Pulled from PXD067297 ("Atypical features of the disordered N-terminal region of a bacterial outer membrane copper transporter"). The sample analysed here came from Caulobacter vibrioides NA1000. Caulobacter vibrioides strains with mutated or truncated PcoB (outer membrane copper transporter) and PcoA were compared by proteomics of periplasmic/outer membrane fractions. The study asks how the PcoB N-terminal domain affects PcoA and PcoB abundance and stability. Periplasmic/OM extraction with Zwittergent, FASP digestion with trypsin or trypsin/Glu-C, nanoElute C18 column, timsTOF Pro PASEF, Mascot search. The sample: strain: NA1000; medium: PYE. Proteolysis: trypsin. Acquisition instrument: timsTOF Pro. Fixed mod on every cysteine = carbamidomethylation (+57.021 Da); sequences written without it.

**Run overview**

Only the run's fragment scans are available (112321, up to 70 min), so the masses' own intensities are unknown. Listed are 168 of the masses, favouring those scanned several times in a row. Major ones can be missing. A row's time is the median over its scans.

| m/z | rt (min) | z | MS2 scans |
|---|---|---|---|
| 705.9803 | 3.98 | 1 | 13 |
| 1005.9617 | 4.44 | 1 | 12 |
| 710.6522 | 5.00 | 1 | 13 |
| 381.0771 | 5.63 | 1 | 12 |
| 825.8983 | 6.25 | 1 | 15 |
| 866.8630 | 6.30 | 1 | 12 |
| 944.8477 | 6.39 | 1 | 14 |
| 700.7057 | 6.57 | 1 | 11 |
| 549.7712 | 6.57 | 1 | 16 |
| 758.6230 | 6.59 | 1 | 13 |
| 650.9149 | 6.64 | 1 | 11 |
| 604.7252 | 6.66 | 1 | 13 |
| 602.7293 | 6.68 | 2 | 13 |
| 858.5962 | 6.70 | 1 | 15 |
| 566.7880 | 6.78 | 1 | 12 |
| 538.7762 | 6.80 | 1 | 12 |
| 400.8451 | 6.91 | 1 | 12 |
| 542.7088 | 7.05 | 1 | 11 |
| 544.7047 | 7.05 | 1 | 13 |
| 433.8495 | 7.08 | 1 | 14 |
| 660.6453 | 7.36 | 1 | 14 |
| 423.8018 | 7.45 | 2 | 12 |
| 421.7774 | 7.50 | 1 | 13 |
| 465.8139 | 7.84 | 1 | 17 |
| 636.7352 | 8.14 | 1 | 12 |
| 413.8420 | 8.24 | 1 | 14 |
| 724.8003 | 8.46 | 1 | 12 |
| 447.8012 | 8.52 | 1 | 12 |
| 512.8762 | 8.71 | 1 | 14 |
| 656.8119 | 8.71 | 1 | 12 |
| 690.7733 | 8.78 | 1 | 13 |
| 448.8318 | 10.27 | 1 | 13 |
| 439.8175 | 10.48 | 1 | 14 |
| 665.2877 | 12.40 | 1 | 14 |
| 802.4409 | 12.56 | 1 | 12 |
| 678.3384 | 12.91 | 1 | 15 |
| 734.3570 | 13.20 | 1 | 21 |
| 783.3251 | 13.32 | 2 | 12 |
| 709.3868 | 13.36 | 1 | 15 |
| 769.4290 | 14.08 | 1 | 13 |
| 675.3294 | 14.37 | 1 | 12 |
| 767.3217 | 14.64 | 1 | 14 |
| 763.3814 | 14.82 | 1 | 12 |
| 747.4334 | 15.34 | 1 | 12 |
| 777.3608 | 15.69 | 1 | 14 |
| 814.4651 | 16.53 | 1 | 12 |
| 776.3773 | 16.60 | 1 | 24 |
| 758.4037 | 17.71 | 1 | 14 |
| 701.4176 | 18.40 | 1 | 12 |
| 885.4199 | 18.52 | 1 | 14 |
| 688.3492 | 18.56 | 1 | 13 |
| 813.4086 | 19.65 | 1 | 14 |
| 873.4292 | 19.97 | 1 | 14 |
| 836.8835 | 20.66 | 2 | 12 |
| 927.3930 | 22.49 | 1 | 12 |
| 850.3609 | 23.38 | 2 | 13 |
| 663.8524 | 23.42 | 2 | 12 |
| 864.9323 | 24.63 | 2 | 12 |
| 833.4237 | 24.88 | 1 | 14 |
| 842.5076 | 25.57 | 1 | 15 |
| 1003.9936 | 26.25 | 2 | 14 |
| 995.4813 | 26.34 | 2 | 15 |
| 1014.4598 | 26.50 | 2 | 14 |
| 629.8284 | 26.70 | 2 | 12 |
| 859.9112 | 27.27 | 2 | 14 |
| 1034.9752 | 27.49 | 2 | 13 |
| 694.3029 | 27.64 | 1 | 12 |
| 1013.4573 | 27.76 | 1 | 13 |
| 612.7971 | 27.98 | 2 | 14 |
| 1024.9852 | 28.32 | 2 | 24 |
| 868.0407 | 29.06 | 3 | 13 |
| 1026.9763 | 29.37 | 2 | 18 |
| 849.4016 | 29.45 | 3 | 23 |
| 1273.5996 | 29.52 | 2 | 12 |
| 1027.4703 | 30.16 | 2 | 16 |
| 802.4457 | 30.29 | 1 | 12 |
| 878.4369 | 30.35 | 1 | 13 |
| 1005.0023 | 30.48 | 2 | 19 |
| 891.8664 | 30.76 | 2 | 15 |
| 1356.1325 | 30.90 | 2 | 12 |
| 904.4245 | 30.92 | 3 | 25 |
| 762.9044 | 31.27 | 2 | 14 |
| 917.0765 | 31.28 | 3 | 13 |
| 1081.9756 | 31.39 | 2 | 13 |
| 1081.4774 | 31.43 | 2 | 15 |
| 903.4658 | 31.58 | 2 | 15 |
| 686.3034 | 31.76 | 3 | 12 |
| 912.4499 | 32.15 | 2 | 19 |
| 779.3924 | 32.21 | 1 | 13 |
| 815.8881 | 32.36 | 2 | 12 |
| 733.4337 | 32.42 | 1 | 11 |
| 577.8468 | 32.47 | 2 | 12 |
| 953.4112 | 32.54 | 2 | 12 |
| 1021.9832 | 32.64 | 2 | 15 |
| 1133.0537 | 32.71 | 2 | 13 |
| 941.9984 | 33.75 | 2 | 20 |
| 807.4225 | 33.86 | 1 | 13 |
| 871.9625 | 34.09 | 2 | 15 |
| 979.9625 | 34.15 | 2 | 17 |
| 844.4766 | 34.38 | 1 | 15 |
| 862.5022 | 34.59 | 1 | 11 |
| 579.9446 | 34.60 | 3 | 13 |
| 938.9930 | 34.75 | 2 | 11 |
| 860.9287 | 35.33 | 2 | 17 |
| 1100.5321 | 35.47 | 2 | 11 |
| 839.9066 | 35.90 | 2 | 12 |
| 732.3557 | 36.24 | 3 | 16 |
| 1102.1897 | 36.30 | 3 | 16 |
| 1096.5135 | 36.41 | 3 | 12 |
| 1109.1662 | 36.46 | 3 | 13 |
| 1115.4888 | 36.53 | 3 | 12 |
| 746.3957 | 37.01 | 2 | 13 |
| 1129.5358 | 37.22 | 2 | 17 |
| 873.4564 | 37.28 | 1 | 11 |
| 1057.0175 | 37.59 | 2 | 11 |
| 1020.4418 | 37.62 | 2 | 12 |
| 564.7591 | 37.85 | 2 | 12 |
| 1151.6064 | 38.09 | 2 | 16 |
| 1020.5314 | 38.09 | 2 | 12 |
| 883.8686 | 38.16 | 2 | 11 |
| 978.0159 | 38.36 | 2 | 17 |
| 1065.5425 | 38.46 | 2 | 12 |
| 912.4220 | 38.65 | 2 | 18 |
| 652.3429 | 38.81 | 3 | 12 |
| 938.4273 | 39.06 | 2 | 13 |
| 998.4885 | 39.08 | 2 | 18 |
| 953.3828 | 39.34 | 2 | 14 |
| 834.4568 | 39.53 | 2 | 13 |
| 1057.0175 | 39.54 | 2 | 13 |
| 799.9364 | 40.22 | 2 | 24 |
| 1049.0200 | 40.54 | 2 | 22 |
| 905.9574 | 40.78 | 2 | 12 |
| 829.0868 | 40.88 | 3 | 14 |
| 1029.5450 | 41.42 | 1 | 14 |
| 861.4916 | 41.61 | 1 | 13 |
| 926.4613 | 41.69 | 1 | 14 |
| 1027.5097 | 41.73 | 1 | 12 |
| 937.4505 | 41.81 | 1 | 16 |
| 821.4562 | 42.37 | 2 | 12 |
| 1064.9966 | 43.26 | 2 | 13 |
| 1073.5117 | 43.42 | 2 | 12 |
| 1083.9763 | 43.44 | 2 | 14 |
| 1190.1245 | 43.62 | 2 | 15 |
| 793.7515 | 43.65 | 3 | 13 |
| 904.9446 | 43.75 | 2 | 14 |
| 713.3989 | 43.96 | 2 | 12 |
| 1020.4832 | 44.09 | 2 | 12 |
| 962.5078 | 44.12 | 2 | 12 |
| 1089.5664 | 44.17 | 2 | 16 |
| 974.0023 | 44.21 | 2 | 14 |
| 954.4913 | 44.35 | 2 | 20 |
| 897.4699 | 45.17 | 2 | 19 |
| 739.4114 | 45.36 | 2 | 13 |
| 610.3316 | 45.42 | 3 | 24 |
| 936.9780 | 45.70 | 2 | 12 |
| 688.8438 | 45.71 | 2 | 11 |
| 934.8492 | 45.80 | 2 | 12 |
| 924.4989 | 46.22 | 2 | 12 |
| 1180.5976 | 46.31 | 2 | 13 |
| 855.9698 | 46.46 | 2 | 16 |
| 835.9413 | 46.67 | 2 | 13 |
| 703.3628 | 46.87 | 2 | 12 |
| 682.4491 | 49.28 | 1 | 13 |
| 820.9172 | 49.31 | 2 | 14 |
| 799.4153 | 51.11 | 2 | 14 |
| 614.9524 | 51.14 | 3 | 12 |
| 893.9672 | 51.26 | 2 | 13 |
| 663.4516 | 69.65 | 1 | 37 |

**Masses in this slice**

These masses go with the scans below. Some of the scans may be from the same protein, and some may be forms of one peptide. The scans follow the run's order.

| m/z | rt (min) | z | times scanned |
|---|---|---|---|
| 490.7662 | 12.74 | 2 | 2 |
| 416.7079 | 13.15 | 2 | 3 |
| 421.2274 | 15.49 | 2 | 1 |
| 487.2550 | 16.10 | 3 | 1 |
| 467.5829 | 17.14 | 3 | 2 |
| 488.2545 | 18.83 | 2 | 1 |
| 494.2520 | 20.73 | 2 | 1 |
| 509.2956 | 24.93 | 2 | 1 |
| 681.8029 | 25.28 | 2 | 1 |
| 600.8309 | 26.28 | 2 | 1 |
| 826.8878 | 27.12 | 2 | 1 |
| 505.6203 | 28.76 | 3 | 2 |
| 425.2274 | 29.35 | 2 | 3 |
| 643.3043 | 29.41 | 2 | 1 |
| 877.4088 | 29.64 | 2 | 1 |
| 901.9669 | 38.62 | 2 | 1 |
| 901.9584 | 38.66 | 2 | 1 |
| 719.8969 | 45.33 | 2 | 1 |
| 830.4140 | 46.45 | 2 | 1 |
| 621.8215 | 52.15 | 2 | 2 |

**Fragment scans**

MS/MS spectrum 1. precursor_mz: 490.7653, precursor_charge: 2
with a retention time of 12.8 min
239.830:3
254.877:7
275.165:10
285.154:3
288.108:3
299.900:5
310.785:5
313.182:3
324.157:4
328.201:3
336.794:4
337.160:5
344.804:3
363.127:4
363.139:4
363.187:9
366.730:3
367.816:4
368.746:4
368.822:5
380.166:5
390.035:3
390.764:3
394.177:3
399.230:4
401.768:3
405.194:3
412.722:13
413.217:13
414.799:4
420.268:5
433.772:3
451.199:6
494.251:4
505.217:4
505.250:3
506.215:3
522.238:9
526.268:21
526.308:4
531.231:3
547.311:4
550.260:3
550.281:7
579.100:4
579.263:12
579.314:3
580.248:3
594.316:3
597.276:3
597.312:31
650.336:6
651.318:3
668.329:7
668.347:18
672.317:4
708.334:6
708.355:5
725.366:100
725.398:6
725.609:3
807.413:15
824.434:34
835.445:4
Assigned peaks: 313.182: b4; 363.187: y8^2+; 380.166: int NHAG; 412.722: y9^2+; 526.268: y5; 597.312: y6; 651.318: y7-17; 668.347: y7; 708.334: y8-17; 725.366: y8; 807.413: y9-17; 824.434: y9
Suggested sequence: GVVGAANHAGK (99%)
Source protein: DNA translocase FtsK (ftsK, Q9A262)

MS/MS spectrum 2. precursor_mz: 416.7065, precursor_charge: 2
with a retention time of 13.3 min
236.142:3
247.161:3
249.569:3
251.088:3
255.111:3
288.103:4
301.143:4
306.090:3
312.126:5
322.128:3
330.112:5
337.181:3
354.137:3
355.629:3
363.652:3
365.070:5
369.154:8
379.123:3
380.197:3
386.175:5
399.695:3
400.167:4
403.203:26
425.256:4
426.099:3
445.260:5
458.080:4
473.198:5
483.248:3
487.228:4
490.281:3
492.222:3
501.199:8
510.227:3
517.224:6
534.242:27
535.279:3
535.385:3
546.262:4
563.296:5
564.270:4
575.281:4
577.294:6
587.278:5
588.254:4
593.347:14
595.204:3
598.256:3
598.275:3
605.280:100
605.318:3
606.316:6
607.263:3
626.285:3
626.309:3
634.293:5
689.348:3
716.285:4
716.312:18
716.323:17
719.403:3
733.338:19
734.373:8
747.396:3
Assigned peaks: 386.175: y4-17; 403.203: y4; 487.228: b5; 534.242: y5; 588.254: y6-17; 605.280: y6; 716.312: y7-17; 733.338: y7
Suggested sequence: VQAMGGNR (99%)
Source protein: 3-hydroxyisobutyrate dehydrogenase (CCNA_01645, A0A0H3C9X7)

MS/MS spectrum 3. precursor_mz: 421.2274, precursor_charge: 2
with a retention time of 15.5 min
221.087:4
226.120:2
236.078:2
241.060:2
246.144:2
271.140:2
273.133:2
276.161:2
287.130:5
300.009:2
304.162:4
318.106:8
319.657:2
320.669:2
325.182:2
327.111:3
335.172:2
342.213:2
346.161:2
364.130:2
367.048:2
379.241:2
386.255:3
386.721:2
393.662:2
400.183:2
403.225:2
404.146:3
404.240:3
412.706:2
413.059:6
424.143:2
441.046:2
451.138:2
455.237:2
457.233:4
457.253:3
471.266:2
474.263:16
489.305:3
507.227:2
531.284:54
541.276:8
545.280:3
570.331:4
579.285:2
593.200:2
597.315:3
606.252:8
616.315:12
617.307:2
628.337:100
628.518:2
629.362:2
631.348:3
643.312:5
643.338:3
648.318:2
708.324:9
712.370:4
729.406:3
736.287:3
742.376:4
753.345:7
Assigned peaks: 287.130: y2-17; 304.162: y2; 325.182: int PGAV; 403.225: y3; 457.233: y4-17; 474.263: y4; 531.284: y5; 628.337: y6; 742.376: y7
Suggested sequence: VNPGAVER (99%)
Source protein: Methyltransferase (CCNA_01069, A0A0H3C8J9)

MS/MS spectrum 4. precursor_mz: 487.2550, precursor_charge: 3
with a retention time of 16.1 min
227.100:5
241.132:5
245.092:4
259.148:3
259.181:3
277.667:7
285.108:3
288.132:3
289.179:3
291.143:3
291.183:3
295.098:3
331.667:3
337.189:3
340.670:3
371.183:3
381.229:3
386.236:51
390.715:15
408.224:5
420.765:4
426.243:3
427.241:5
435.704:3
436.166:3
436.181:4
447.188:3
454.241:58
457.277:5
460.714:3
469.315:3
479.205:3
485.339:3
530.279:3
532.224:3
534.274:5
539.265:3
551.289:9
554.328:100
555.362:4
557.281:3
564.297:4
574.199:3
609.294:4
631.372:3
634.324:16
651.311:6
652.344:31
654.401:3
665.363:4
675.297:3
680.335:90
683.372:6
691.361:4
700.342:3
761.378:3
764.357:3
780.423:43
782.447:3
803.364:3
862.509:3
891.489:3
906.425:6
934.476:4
Assigned peaks: 227.100: int PE; 277.667: y6^2+; 331.667: b6-18^2+; 340.670: b6^2+; 386.236: y4; 390.715: y8^2+; 408.224: int PAPAA; 426.243: a4; 454.241: b4; 457.277: y5; 551.289: b5; 554.328: y6; 652.344: a6; 665.363: y7-18; 680.335: b6; 683.372: y7; 780.423: y8; 906.425: b8
Suggested sequence: ARPEPEPEPAPAAK (99%)
Source protein: DNA translocase FtsK (ftsK, Q9A262)

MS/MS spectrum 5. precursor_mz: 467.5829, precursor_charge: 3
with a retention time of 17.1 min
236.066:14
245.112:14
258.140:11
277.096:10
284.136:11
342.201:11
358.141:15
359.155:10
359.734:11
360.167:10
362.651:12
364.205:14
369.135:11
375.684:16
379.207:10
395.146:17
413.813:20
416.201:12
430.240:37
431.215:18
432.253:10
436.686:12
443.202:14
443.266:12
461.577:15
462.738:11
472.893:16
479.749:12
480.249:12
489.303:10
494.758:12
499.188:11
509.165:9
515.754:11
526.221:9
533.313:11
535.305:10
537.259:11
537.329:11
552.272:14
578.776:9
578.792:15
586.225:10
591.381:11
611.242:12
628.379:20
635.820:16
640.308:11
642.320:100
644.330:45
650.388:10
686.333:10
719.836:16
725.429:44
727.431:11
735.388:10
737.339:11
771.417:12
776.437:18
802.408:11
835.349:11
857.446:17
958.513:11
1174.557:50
Assigned peaks: 430.240: y4; 431.215: int ITDT; 461.577: p-18^3+; 479.749: y9^2+; 480.249: y9^2+ 13C; 537.259: y10^2+; 578.776: y11-18^2+; 635.820: y12-17^2+; 642.320: y6; 644.330: y12^2+; 857.446: y8; 1174.557: y11
Suggested sequence: IITDTSKPDGTPR (99%)
Source protein: GDP-L-fucose synthase (fcl, A0A0H3C5H3)

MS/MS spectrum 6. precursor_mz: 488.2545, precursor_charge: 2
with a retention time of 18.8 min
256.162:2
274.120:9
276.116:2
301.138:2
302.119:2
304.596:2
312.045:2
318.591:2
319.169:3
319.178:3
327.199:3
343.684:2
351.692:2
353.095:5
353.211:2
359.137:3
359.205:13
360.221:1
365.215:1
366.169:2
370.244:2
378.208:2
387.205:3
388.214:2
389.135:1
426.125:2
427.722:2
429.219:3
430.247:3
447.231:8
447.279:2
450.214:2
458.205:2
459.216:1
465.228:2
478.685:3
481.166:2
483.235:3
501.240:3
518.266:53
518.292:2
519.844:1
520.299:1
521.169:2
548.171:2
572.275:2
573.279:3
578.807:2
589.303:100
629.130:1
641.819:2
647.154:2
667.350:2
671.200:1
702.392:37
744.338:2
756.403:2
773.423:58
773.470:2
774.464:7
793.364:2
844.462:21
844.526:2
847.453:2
Assigned peaks: 274.120: b3; 319.169: y3; 327.199: int AALA; 351.692: y7^2+; 378.208: y8-18^2+; 387.205: b4; 429.219: y4-18; 447.231: y4; 501.240: y5-17; 518.266: y5; 572.275: y6-17; 589.303: y6; 702.392: y7; 756.403: y8-17; 773.423: y8; 844.462: y9
Suggested sequence: MAALAAQSGR (99%)
Source protein: 3-hydroxyisobutyrate dehydrogenase (CCNA_01645, A0A0H3C9X7)

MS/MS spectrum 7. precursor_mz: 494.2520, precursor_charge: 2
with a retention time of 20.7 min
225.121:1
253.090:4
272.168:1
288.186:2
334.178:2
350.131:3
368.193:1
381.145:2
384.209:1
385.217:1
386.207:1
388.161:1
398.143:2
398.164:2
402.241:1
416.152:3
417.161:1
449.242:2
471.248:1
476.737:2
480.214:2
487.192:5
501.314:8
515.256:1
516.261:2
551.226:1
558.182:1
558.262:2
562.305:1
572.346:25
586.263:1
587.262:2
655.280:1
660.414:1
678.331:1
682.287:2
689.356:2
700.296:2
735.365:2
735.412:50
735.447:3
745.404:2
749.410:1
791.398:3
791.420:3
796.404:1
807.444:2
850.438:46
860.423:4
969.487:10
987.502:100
Assigned peaks: 253.090: b2; 350.131: int DYA; 385.217: y3-17; 388.161: a3; 398.143: b3-18; 402.241: y3; 416.152: b3; 487.192: b4; 501.314: y4; 558.262: a5; 572.346: y5; 586.263: b5; 682.287: b6-18; 700.296: b6; 735.412: y6; 850.438: y7
Suggested sequence: HDYAVNLR (99%)
Source protein: Conserved hypothetical membrane protein (CCNA_03059, A0A0H3CBA6)

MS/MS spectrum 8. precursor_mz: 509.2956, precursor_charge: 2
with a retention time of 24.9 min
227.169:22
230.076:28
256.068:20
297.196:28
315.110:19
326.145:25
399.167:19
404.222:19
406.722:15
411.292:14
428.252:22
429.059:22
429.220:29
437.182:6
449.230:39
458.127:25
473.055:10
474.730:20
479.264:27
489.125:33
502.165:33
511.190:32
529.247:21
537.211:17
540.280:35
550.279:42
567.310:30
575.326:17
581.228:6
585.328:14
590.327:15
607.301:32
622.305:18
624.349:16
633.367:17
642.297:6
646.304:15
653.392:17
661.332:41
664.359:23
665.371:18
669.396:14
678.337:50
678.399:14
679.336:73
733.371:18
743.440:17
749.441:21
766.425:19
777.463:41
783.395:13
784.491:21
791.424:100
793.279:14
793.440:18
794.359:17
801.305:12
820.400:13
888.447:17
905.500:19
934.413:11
Assigned peaks: 411.292: b4; 449.230: y5; 550.279: y6; 607.301: y7; 678.337: y8; 791.424: y9
Suggested sequence: LLIAGTTGSGK (99%)
Source protein: DNA translocase FtsK (ftsK, Q9A262)

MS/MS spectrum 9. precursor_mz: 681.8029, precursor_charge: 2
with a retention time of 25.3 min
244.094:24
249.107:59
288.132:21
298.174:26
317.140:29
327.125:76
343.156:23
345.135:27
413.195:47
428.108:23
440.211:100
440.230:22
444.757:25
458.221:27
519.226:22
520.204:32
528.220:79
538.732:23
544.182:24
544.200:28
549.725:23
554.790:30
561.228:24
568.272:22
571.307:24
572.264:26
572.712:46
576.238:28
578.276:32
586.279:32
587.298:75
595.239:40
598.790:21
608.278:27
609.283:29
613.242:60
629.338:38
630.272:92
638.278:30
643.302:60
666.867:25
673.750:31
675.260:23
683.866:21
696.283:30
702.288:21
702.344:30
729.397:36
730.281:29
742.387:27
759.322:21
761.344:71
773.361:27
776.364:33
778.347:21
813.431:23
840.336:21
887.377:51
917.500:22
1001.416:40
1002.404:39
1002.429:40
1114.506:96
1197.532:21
Assigned peaks: 244.094: b3; 249.107: y2; 327.125: b4-18; 345.135: b4; 440.211: b5-18; 458.221: b5; 568.272: b6-18; 586.279: b6; 643.302: b7; 702.288: y6-18; 759.322: y7-18; 887.377: b9; 1001.416: b10; 1114.506: b11; 1197.532: b12-18
Suggested sequence: DGATLQGEDNLTE (99%)
Source protein: Methyltransferase (CCNA_01069, A0A0H3C8J9)

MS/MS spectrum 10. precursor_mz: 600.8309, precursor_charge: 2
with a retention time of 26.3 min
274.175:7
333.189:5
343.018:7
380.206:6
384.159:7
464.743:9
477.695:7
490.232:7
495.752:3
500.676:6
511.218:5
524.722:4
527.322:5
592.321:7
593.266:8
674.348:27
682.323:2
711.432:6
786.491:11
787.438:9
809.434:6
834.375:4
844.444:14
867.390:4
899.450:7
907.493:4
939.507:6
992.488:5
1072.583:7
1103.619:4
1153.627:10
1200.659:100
Assigned peaks: 490.232: y4; 527.322: b5; 592.321: p-17^2+; 674.348: y6; 711.432: b7; 787.438: y7; 809.434: b8-17; 844.444: y8; 939.507: y9-18; 1072.583: y10; 1200.659: p
Suggested sequence: KDLGIALDEAR (99%)
Source protein: 3-hydroxyisobutyrate dehydrogenase (CCNA_01645, A0A0H3C9X7)

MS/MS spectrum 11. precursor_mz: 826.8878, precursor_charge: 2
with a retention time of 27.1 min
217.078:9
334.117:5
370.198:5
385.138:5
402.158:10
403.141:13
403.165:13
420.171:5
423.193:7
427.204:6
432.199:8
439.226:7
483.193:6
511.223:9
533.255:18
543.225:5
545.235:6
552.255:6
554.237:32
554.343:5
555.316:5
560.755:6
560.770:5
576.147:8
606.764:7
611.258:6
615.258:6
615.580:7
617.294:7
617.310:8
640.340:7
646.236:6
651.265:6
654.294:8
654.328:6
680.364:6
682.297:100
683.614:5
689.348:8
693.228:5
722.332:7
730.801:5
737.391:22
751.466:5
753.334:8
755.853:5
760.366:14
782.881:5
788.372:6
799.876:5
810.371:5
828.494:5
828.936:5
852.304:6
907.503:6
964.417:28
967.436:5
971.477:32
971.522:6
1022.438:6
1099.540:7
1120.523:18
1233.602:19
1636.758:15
Assigned peaks: 217.078: y2-18; 402.158: y4-18; 403.141: y4-17; 403.165: int DVMG; 420.171: y4; 423.193: b4; 439.226: int PGQGV; 511.223: b11^2+; 533.255: y5; 552.255: b12-17^2+; 554.237: b5; 560.770: b12^2+; 611.258: b6; 617.310: b13^2+; 682.297: b7; 689.348: y7; 760.366: b16^2+; 964.417: b10; 971.477: y10; 1099.540: y12; 1120.523: b12; 1233.602: b13
Suggested sequence: HADVMGAPGQGVIGQTD (99%)
Source protein: Methyltransferase (CCNA_01069, A0A0H3C8J9)

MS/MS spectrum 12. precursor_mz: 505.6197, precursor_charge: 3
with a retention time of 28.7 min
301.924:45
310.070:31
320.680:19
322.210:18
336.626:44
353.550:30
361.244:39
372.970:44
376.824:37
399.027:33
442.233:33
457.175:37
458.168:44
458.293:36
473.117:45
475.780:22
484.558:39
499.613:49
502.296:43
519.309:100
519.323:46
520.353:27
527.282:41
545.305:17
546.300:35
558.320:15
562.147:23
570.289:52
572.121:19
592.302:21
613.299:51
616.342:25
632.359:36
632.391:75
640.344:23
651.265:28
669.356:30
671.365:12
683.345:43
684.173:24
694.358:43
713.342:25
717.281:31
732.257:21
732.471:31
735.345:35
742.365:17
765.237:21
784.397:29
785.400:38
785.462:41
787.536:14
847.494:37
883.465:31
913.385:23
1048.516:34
Assigned peaks: 361.244: y3; 442.233: b8^2+; 499.613: p-18^3+; 502.296: y5-17; 519.309: y5; 570.289: b5; 632.391: y6; 669.356: b6; 784.397: b7; 883.465: b8
Suggested sequence: TQRPSVDVITGTIK (70%)
Source protein: DNA translocase FtsK (ftsK, Q9A262), if the peptide is right

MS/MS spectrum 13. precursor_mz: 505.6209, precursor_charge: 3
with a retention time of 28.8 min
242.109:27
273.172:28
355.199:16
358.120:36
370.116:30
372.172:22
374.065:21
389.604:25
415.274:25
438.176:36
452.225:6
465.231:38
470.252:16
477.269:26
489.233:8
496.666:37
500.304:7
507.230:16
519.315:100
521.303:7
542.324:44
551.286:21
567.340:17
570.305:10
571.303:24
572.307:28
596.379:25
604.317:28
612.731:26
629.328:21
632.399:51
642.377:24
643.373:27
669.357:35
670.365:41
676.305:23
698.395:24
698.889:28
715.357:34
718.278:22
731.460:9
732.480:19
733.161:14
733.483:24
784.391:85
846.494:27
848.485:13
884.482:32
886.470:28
Assigned peaks: 519.315: y5; 570.305: b5; 632.399: y6; 643.373: y12^2+; 669.357: b6; 698.395: y13-18^2+; 698.889: y13-17^2+; 731.460: y7; 784.391: b7; 846.494: y8
Suggested sequence: TQRPSVDVITGTIK (90%)
Source protein: DNA translocase FtsK (ftsK, Q9A262)

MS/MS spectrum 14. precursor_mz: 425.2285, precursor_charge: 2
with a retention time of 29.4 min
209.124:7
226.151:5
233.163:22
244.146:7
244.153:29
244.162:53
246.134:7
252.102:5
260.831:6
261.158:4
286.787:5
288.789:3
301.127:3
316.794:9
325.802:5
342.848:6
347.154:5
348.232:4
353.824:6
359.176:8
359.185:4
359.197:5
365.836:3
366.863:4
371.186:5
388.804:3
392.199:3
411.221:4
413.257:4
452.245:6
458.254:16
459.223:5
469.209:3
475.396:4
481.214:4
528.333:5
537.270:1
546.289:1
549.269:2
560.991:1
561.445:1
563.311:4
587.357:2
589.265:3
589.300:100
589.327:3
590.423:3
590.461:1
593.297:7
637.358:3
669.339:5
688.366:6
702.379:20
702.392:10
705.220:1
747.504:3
Assigned peaks: 233.163: a2; 244.162: y2; 261.158: b2; 359.197: y3; 392.199: b3; 458.254: y4; 459.223: int IMVD; 589.300: y5; 702.379: y6
Suggested sequence: FIMVDPK (99%)
Source protein: DNA translocase FtsK (ftsK, Q9A262)

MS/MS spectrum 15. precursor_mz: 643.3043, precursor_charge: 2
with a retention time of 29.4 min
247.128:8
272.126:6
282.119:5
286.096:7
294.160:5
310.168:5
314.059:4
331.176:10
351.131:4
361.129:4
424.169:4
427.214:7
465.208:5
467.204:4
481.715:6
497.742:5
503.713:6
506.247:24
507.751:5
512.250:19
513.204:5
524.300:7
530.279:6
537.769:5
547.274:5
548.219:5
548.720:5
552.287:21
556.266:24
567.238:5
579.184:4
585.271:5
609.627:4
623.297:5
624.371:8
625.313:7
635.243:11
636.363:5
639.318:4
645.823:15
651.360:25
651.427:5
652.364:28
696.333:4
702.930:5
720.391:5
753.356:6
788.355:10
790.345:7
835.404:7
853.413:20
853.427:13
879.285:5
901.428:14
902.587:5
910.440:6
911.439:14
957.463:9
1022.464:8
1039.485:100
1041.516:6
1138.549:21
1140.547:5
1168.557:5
Assigned peaks: 247.128: y2; 427.214: b8^2+; 524.300: a5; 548.219: y5; 552.287: b5; 635.243: y6; 651.360: b6; 720.391: b7-18; 835.404: b8-18; 853.427: b8; 910.440: b9; 1039.485: b10; 1138.549: b11
Suggested sequence: LHGPFVSDGEVE (99%)
Source protein: DNA translocase FtsK (ftsK, Q9A262)

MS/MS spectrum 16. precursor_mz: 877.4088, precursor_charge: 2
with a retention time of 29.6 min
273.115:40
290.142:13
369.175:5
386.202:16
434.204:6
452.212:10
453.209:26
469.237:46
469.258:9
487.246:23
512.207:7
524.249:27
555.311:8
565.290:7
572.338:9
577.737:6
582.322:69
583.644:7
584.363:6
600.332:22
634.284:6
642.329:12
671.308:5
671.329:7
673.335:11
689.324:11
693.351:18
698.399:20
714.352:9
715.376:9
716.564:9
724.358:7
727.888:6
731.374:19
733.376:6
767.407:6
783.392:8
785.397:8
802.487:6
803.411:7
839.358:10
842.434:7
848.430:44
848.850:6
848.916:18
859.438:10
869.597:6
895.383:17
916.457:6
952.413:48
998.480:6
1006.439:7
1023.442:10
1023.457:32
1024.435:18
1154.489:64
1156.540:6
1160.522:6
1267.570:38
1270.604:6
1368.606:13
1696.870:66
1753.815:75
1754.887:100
Assigned peaks: 273.115: b3; 290.142: y2; 369.175: b4-17; 386.202: b4; 434.204: int QAAY; 453.209: y3; 469.237: b5-18; 487.246: b5; 524.249: y4; 572.338: a6; 582.322: b6-18; 600.332: b6; 634.284: y12^2+; 714.352: b7-17; 731.374: b7; 785.397: b8-17; 859.438: b9; 895.383: y8; 916.457: b10; 952.413: y9; 1006.439: y10-17; 1023.442: y10; 1154.489: y11; 1267.570: y12; 1368.606: y13; 1753.815: p
Suggested sequence: SGQLTIMAGGDQAAYDR (99%)
Source protein: 3-hydroxyisobutyrate dehydrogenase (CCNA_01645, A0A0H3C9X7)

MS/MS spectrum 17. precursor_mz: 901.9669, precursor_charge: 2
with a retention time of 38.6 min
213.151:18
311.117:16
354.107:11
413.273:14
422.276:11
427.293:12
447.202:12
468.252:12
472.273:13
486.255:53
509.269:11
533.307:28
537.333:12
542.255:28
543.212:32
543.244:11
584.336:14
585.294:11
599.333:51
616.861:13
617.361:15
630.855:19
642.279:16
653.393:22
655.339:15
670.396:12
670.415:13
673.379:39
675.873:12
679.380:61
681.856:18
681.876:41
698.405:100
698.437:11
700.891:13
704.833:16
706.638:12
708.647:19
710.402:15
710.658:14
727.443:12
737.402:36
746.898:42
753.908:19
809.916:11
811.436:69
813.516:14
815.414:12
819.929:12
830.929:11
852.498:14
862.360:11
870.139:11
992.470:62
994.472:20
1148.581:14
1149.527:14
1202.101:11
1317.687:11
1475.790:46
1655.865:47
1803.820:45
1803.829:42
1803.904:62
Assigned peaks: 542.255: b5; 543.212: y4; 630.855: b12^2+; 642.279: y5; 655.339: b6; 746.898: b14^2+; 811.436: b7; 992.470: y9; 1148.581: y10; 1655.865: b15
Suggested sequence: GQIDQIRPGPVVTMYE (45%)
Source protein: DNA translocase FtsK (ftsK, Q9A262), if the peptide is right

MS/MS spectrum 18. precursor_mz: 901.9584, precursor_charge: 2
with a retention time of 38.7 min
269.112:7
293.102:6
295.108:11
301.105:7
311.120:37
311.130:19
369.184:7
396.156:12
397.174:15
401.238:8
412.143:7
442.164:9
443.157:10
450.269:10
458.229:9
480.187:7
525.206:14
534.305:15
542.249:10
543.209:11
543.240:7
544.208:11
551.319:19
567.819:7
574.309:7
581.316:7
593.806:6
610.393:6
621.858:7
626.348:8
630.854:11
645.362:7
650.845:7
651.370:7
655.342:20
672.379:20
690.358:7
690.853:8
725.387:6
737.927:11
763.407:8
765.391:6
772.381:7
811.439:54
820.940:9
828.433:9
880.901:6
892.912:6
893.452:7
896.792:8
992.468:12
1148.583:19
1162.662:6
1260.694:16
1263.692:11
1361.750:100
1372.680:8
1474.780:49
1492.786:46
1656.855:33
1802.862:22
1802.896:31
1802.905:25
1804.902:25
Assigned peaks: 295.108: int MY; 311.120: y2; 396.156: int TMY; 397.174: b4-17; 442.164: y3; 450.269: int PGPVV; 525.206: y4-18; 542.249: b5; 543.209: y4; 551.319: int PGPVVT; 581.316: b11^2+; 621.858: b12-18^2+; 630.854: b12^2+; 655.342: b6; 672.379: b13-18^2+; 811.439: b7; 828.433: b15^2+; 893.452: p-17^2+; 992.468: y9; 1148.583: y10; 1260.694: b12; 1361.750: b13; 1372.680: y12-17; 1474.780: b14-18; 1492.786: b14; 1802.905: p
Suggested sequence: GQIDQIRPGPVVTMYE (99%)
Source protein: DNA translocase FtsK (ftsK, Q9A262)

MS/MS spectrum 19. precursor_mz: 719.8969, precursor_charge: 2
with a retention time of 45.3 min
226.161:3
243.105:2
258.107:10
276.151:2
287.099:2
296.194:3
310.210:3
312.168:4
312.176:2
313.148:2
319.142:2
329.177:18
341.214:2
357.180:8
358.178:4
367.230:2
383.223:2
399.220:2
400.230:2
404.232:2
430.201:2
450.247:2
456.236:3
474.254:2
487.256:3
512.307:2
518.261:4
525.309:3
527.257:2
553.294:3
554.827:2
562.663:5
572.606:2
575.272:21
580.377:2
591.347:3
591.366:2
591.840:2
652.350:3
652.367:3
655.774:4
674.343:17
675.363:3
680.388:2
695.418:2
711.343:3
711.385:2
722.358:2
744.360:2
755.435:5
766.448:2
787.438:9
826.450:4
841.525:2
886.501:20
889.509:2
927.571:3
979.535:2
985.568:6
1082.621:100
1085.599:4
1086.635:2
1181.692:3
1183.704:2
Assigned peaks: 258.107: b3; 357.180: b4; 518.261: y4; 553.294: b6; 575.272: y5; 591.347: y11^2+; 652.367: b7; 674.343: y6; 675.363: y13-18^2+; 711.385: p-17^2+; 787.438: y7; 886.501: y8; 985.568: y9; 1082.621: y10; 1181.692: y11
Suggested sequence: AADVPVVLVGDIDR (99%)
Source protein: Cobyric acid synthase (cobQ, A0A0H3C8A6)

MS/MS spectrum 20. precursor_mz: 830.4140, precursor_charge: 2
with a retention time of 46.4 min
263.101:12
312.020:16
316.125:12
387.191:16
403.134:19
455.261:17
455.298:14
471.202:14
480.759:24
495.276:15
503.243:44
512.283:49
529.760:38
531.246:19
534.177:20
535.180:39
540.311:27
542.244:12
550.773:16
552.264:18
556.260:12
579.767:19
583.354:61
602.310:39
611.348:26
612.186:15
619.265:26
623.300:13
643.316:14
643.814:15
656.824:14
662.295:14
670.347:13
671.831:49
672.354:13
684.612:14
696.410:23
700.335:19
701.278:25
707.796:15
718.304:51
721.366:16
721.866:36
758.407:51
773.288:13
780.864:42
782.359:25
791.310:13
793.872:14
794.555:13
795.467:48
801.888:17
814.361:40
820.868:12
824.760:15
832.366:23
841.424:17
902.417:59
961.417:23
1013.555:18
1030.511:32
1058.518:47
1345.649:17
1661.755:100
Assigned peaks: 403.134: int CNQ; 503.243: y5; 534.177: b4; 602.310: y6; 701.278: b6-17; 718.304: b6; 758.407: y8; 814.361: b7-17; 902.417: b8; 1013.555: y11; 1030.511: a10; 1058.518: b10
Suggested sequence: MCNQIAIAGVVQGVAE (90%)
Source protein: 3-hydroxyisobutyrate dehydrogenase (CCNA_01645, A0A0H3C9X7)

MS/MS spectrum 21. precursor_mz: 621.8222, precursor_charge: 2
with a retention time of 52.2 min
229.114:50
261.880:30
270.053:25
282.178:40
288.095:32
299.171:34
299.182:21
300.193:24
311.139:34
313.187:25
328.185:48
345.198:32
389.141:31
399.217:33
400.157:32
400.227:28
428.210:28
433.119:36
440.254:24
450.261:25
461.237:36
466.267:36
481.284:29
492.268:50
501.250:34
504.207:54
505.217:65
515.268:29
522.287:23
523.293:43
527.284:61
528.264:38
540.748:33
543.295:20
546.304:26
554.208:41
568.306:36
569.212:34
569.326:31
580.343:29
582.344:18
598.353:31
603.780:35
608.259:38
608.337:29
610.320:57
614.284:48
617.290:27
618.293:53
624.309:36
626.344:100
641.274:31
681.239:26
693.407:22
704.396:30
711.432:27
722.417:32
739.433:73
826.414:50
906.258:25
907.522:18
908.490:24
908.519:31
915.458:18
Assigned peaks: 229.114: b2; 282.178: int LPA; 299.171: int VAQ; 300.193: a3; 328.185: b3; 389.141: y4-18; 399.217: b4; 504.207: y5; 527.284: b5; 598.353: a6; 608.337: b6-18; 617.290: y6; 626.344: b6; 711.432: a7; 722.417: b7-17; 739.433: b7; 826.414: y8-18; 907.522: b9; 915.458: y9
Suggested sequence: DLVAQVLPAMGE (99%)
Source protein: 3-hydroxyisobutyrate dehydrogenase (CCNA_01645, A0A0H3C9X7)

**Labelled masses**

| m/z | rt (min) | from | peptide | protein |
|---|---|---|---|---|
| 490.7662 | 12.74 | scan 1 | GVVGAANHAGK | ftsK |
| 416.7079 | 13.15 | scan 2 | VQAMGGNR | 3-hydroxyisobutyrate dehydrogenase (A0A0H3C9X7) |
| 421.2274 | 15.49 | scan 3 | VNPGAVER | Methyltransferase (A0A0H3C8J9) |
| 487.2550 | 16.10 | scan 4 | ARPEPEPEPAPAAK | ftsK |
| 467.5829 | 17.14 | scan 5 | IITDTSKPDGTPR | fcl |
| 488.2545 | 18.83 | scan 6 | MAALAAQSGR | 3-hydroxyisobutyrate dehydrogenase (A0A0H3C9X7) |
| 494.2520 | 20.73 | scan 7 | HDYAVNLR | Conserved hypothetical membrane protein (A0A0H3CBA6) |
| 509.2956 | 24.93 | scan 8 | LLIAGTTGSGK | ftsK |
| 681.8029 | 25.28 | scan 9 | DGATLQGEDNLTE | Methyltransferase (A0A0H3C8J9) |
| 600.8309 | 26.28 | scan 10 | KDLGIALDEAR | 3-hydroxyisobutyrate dehydrogenase (A0A0H3C9X7) |
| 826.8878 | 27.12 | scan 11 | HADVMGAPGQGVIGQTD | Methyltransferase (A0A0H3C8J9) |
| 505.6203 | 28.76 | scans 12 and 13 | TQRPSVDVITGTIK | ftsK |
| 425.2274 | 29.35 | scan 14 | FIMVDPK | ftsK |
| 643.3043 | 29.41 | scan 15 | LHGPFVSDGEVE | ftsK |
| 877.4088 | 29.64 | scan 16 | SGQLTIMAGGDQAAYDR | 3-hydroxyisobutyrate dehydrogenase (A0A0H3C9X7) |
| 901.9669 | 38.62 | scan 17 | GQIDQIRPGPVVTMYE (only a guess) | ftsK, if the peptide is right |
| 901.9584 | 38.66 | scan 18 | GQIDQIRPGPVVTMYE | ftsK |
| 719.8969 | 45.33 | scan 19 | AADVPVVLVGDIDR | cobQ |
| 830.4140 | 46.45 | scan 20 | MCNQIAIAGVVQGVAE | 3-hydroxyisobutyrate dehydrogenase (A0A0H3C9X7) |
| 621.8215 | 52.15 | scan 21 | DLVAQVLPAMGE | 3-hydroxyisobutyrate dehydrogenase (A0A0H3C9X7) |

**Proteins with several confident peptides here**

- Scans 1, 4, 8, 13, 14, 15 and 18: 7 peptides of DNA translocase FtsK (ftsK, Q9A262). These scans cover residues 212-225, 362-377, 469-479, 501-507, 643-656, 703-714 and 798-808 of its 819 residues. Scans 12 and 17 may belong here too.
- Scans 2, 6, 10, 16, 20 and 21: 6 peptides of 3-hydroxyisobutyrate dehydrogenase (CCNA_01645, A0A0H3C9X7). These scans cover residues 73-84, 102-111, 127-143, 169-184, 236-246 and 265-272 of its 286 residues.
- Scans 3, 9 and 11: 3 peptides of Methyltransferase (CCNA_01069, A0A0H3C8J9). These scans cover residues 168-184, 203-210 and 478-490 of its 511 residues.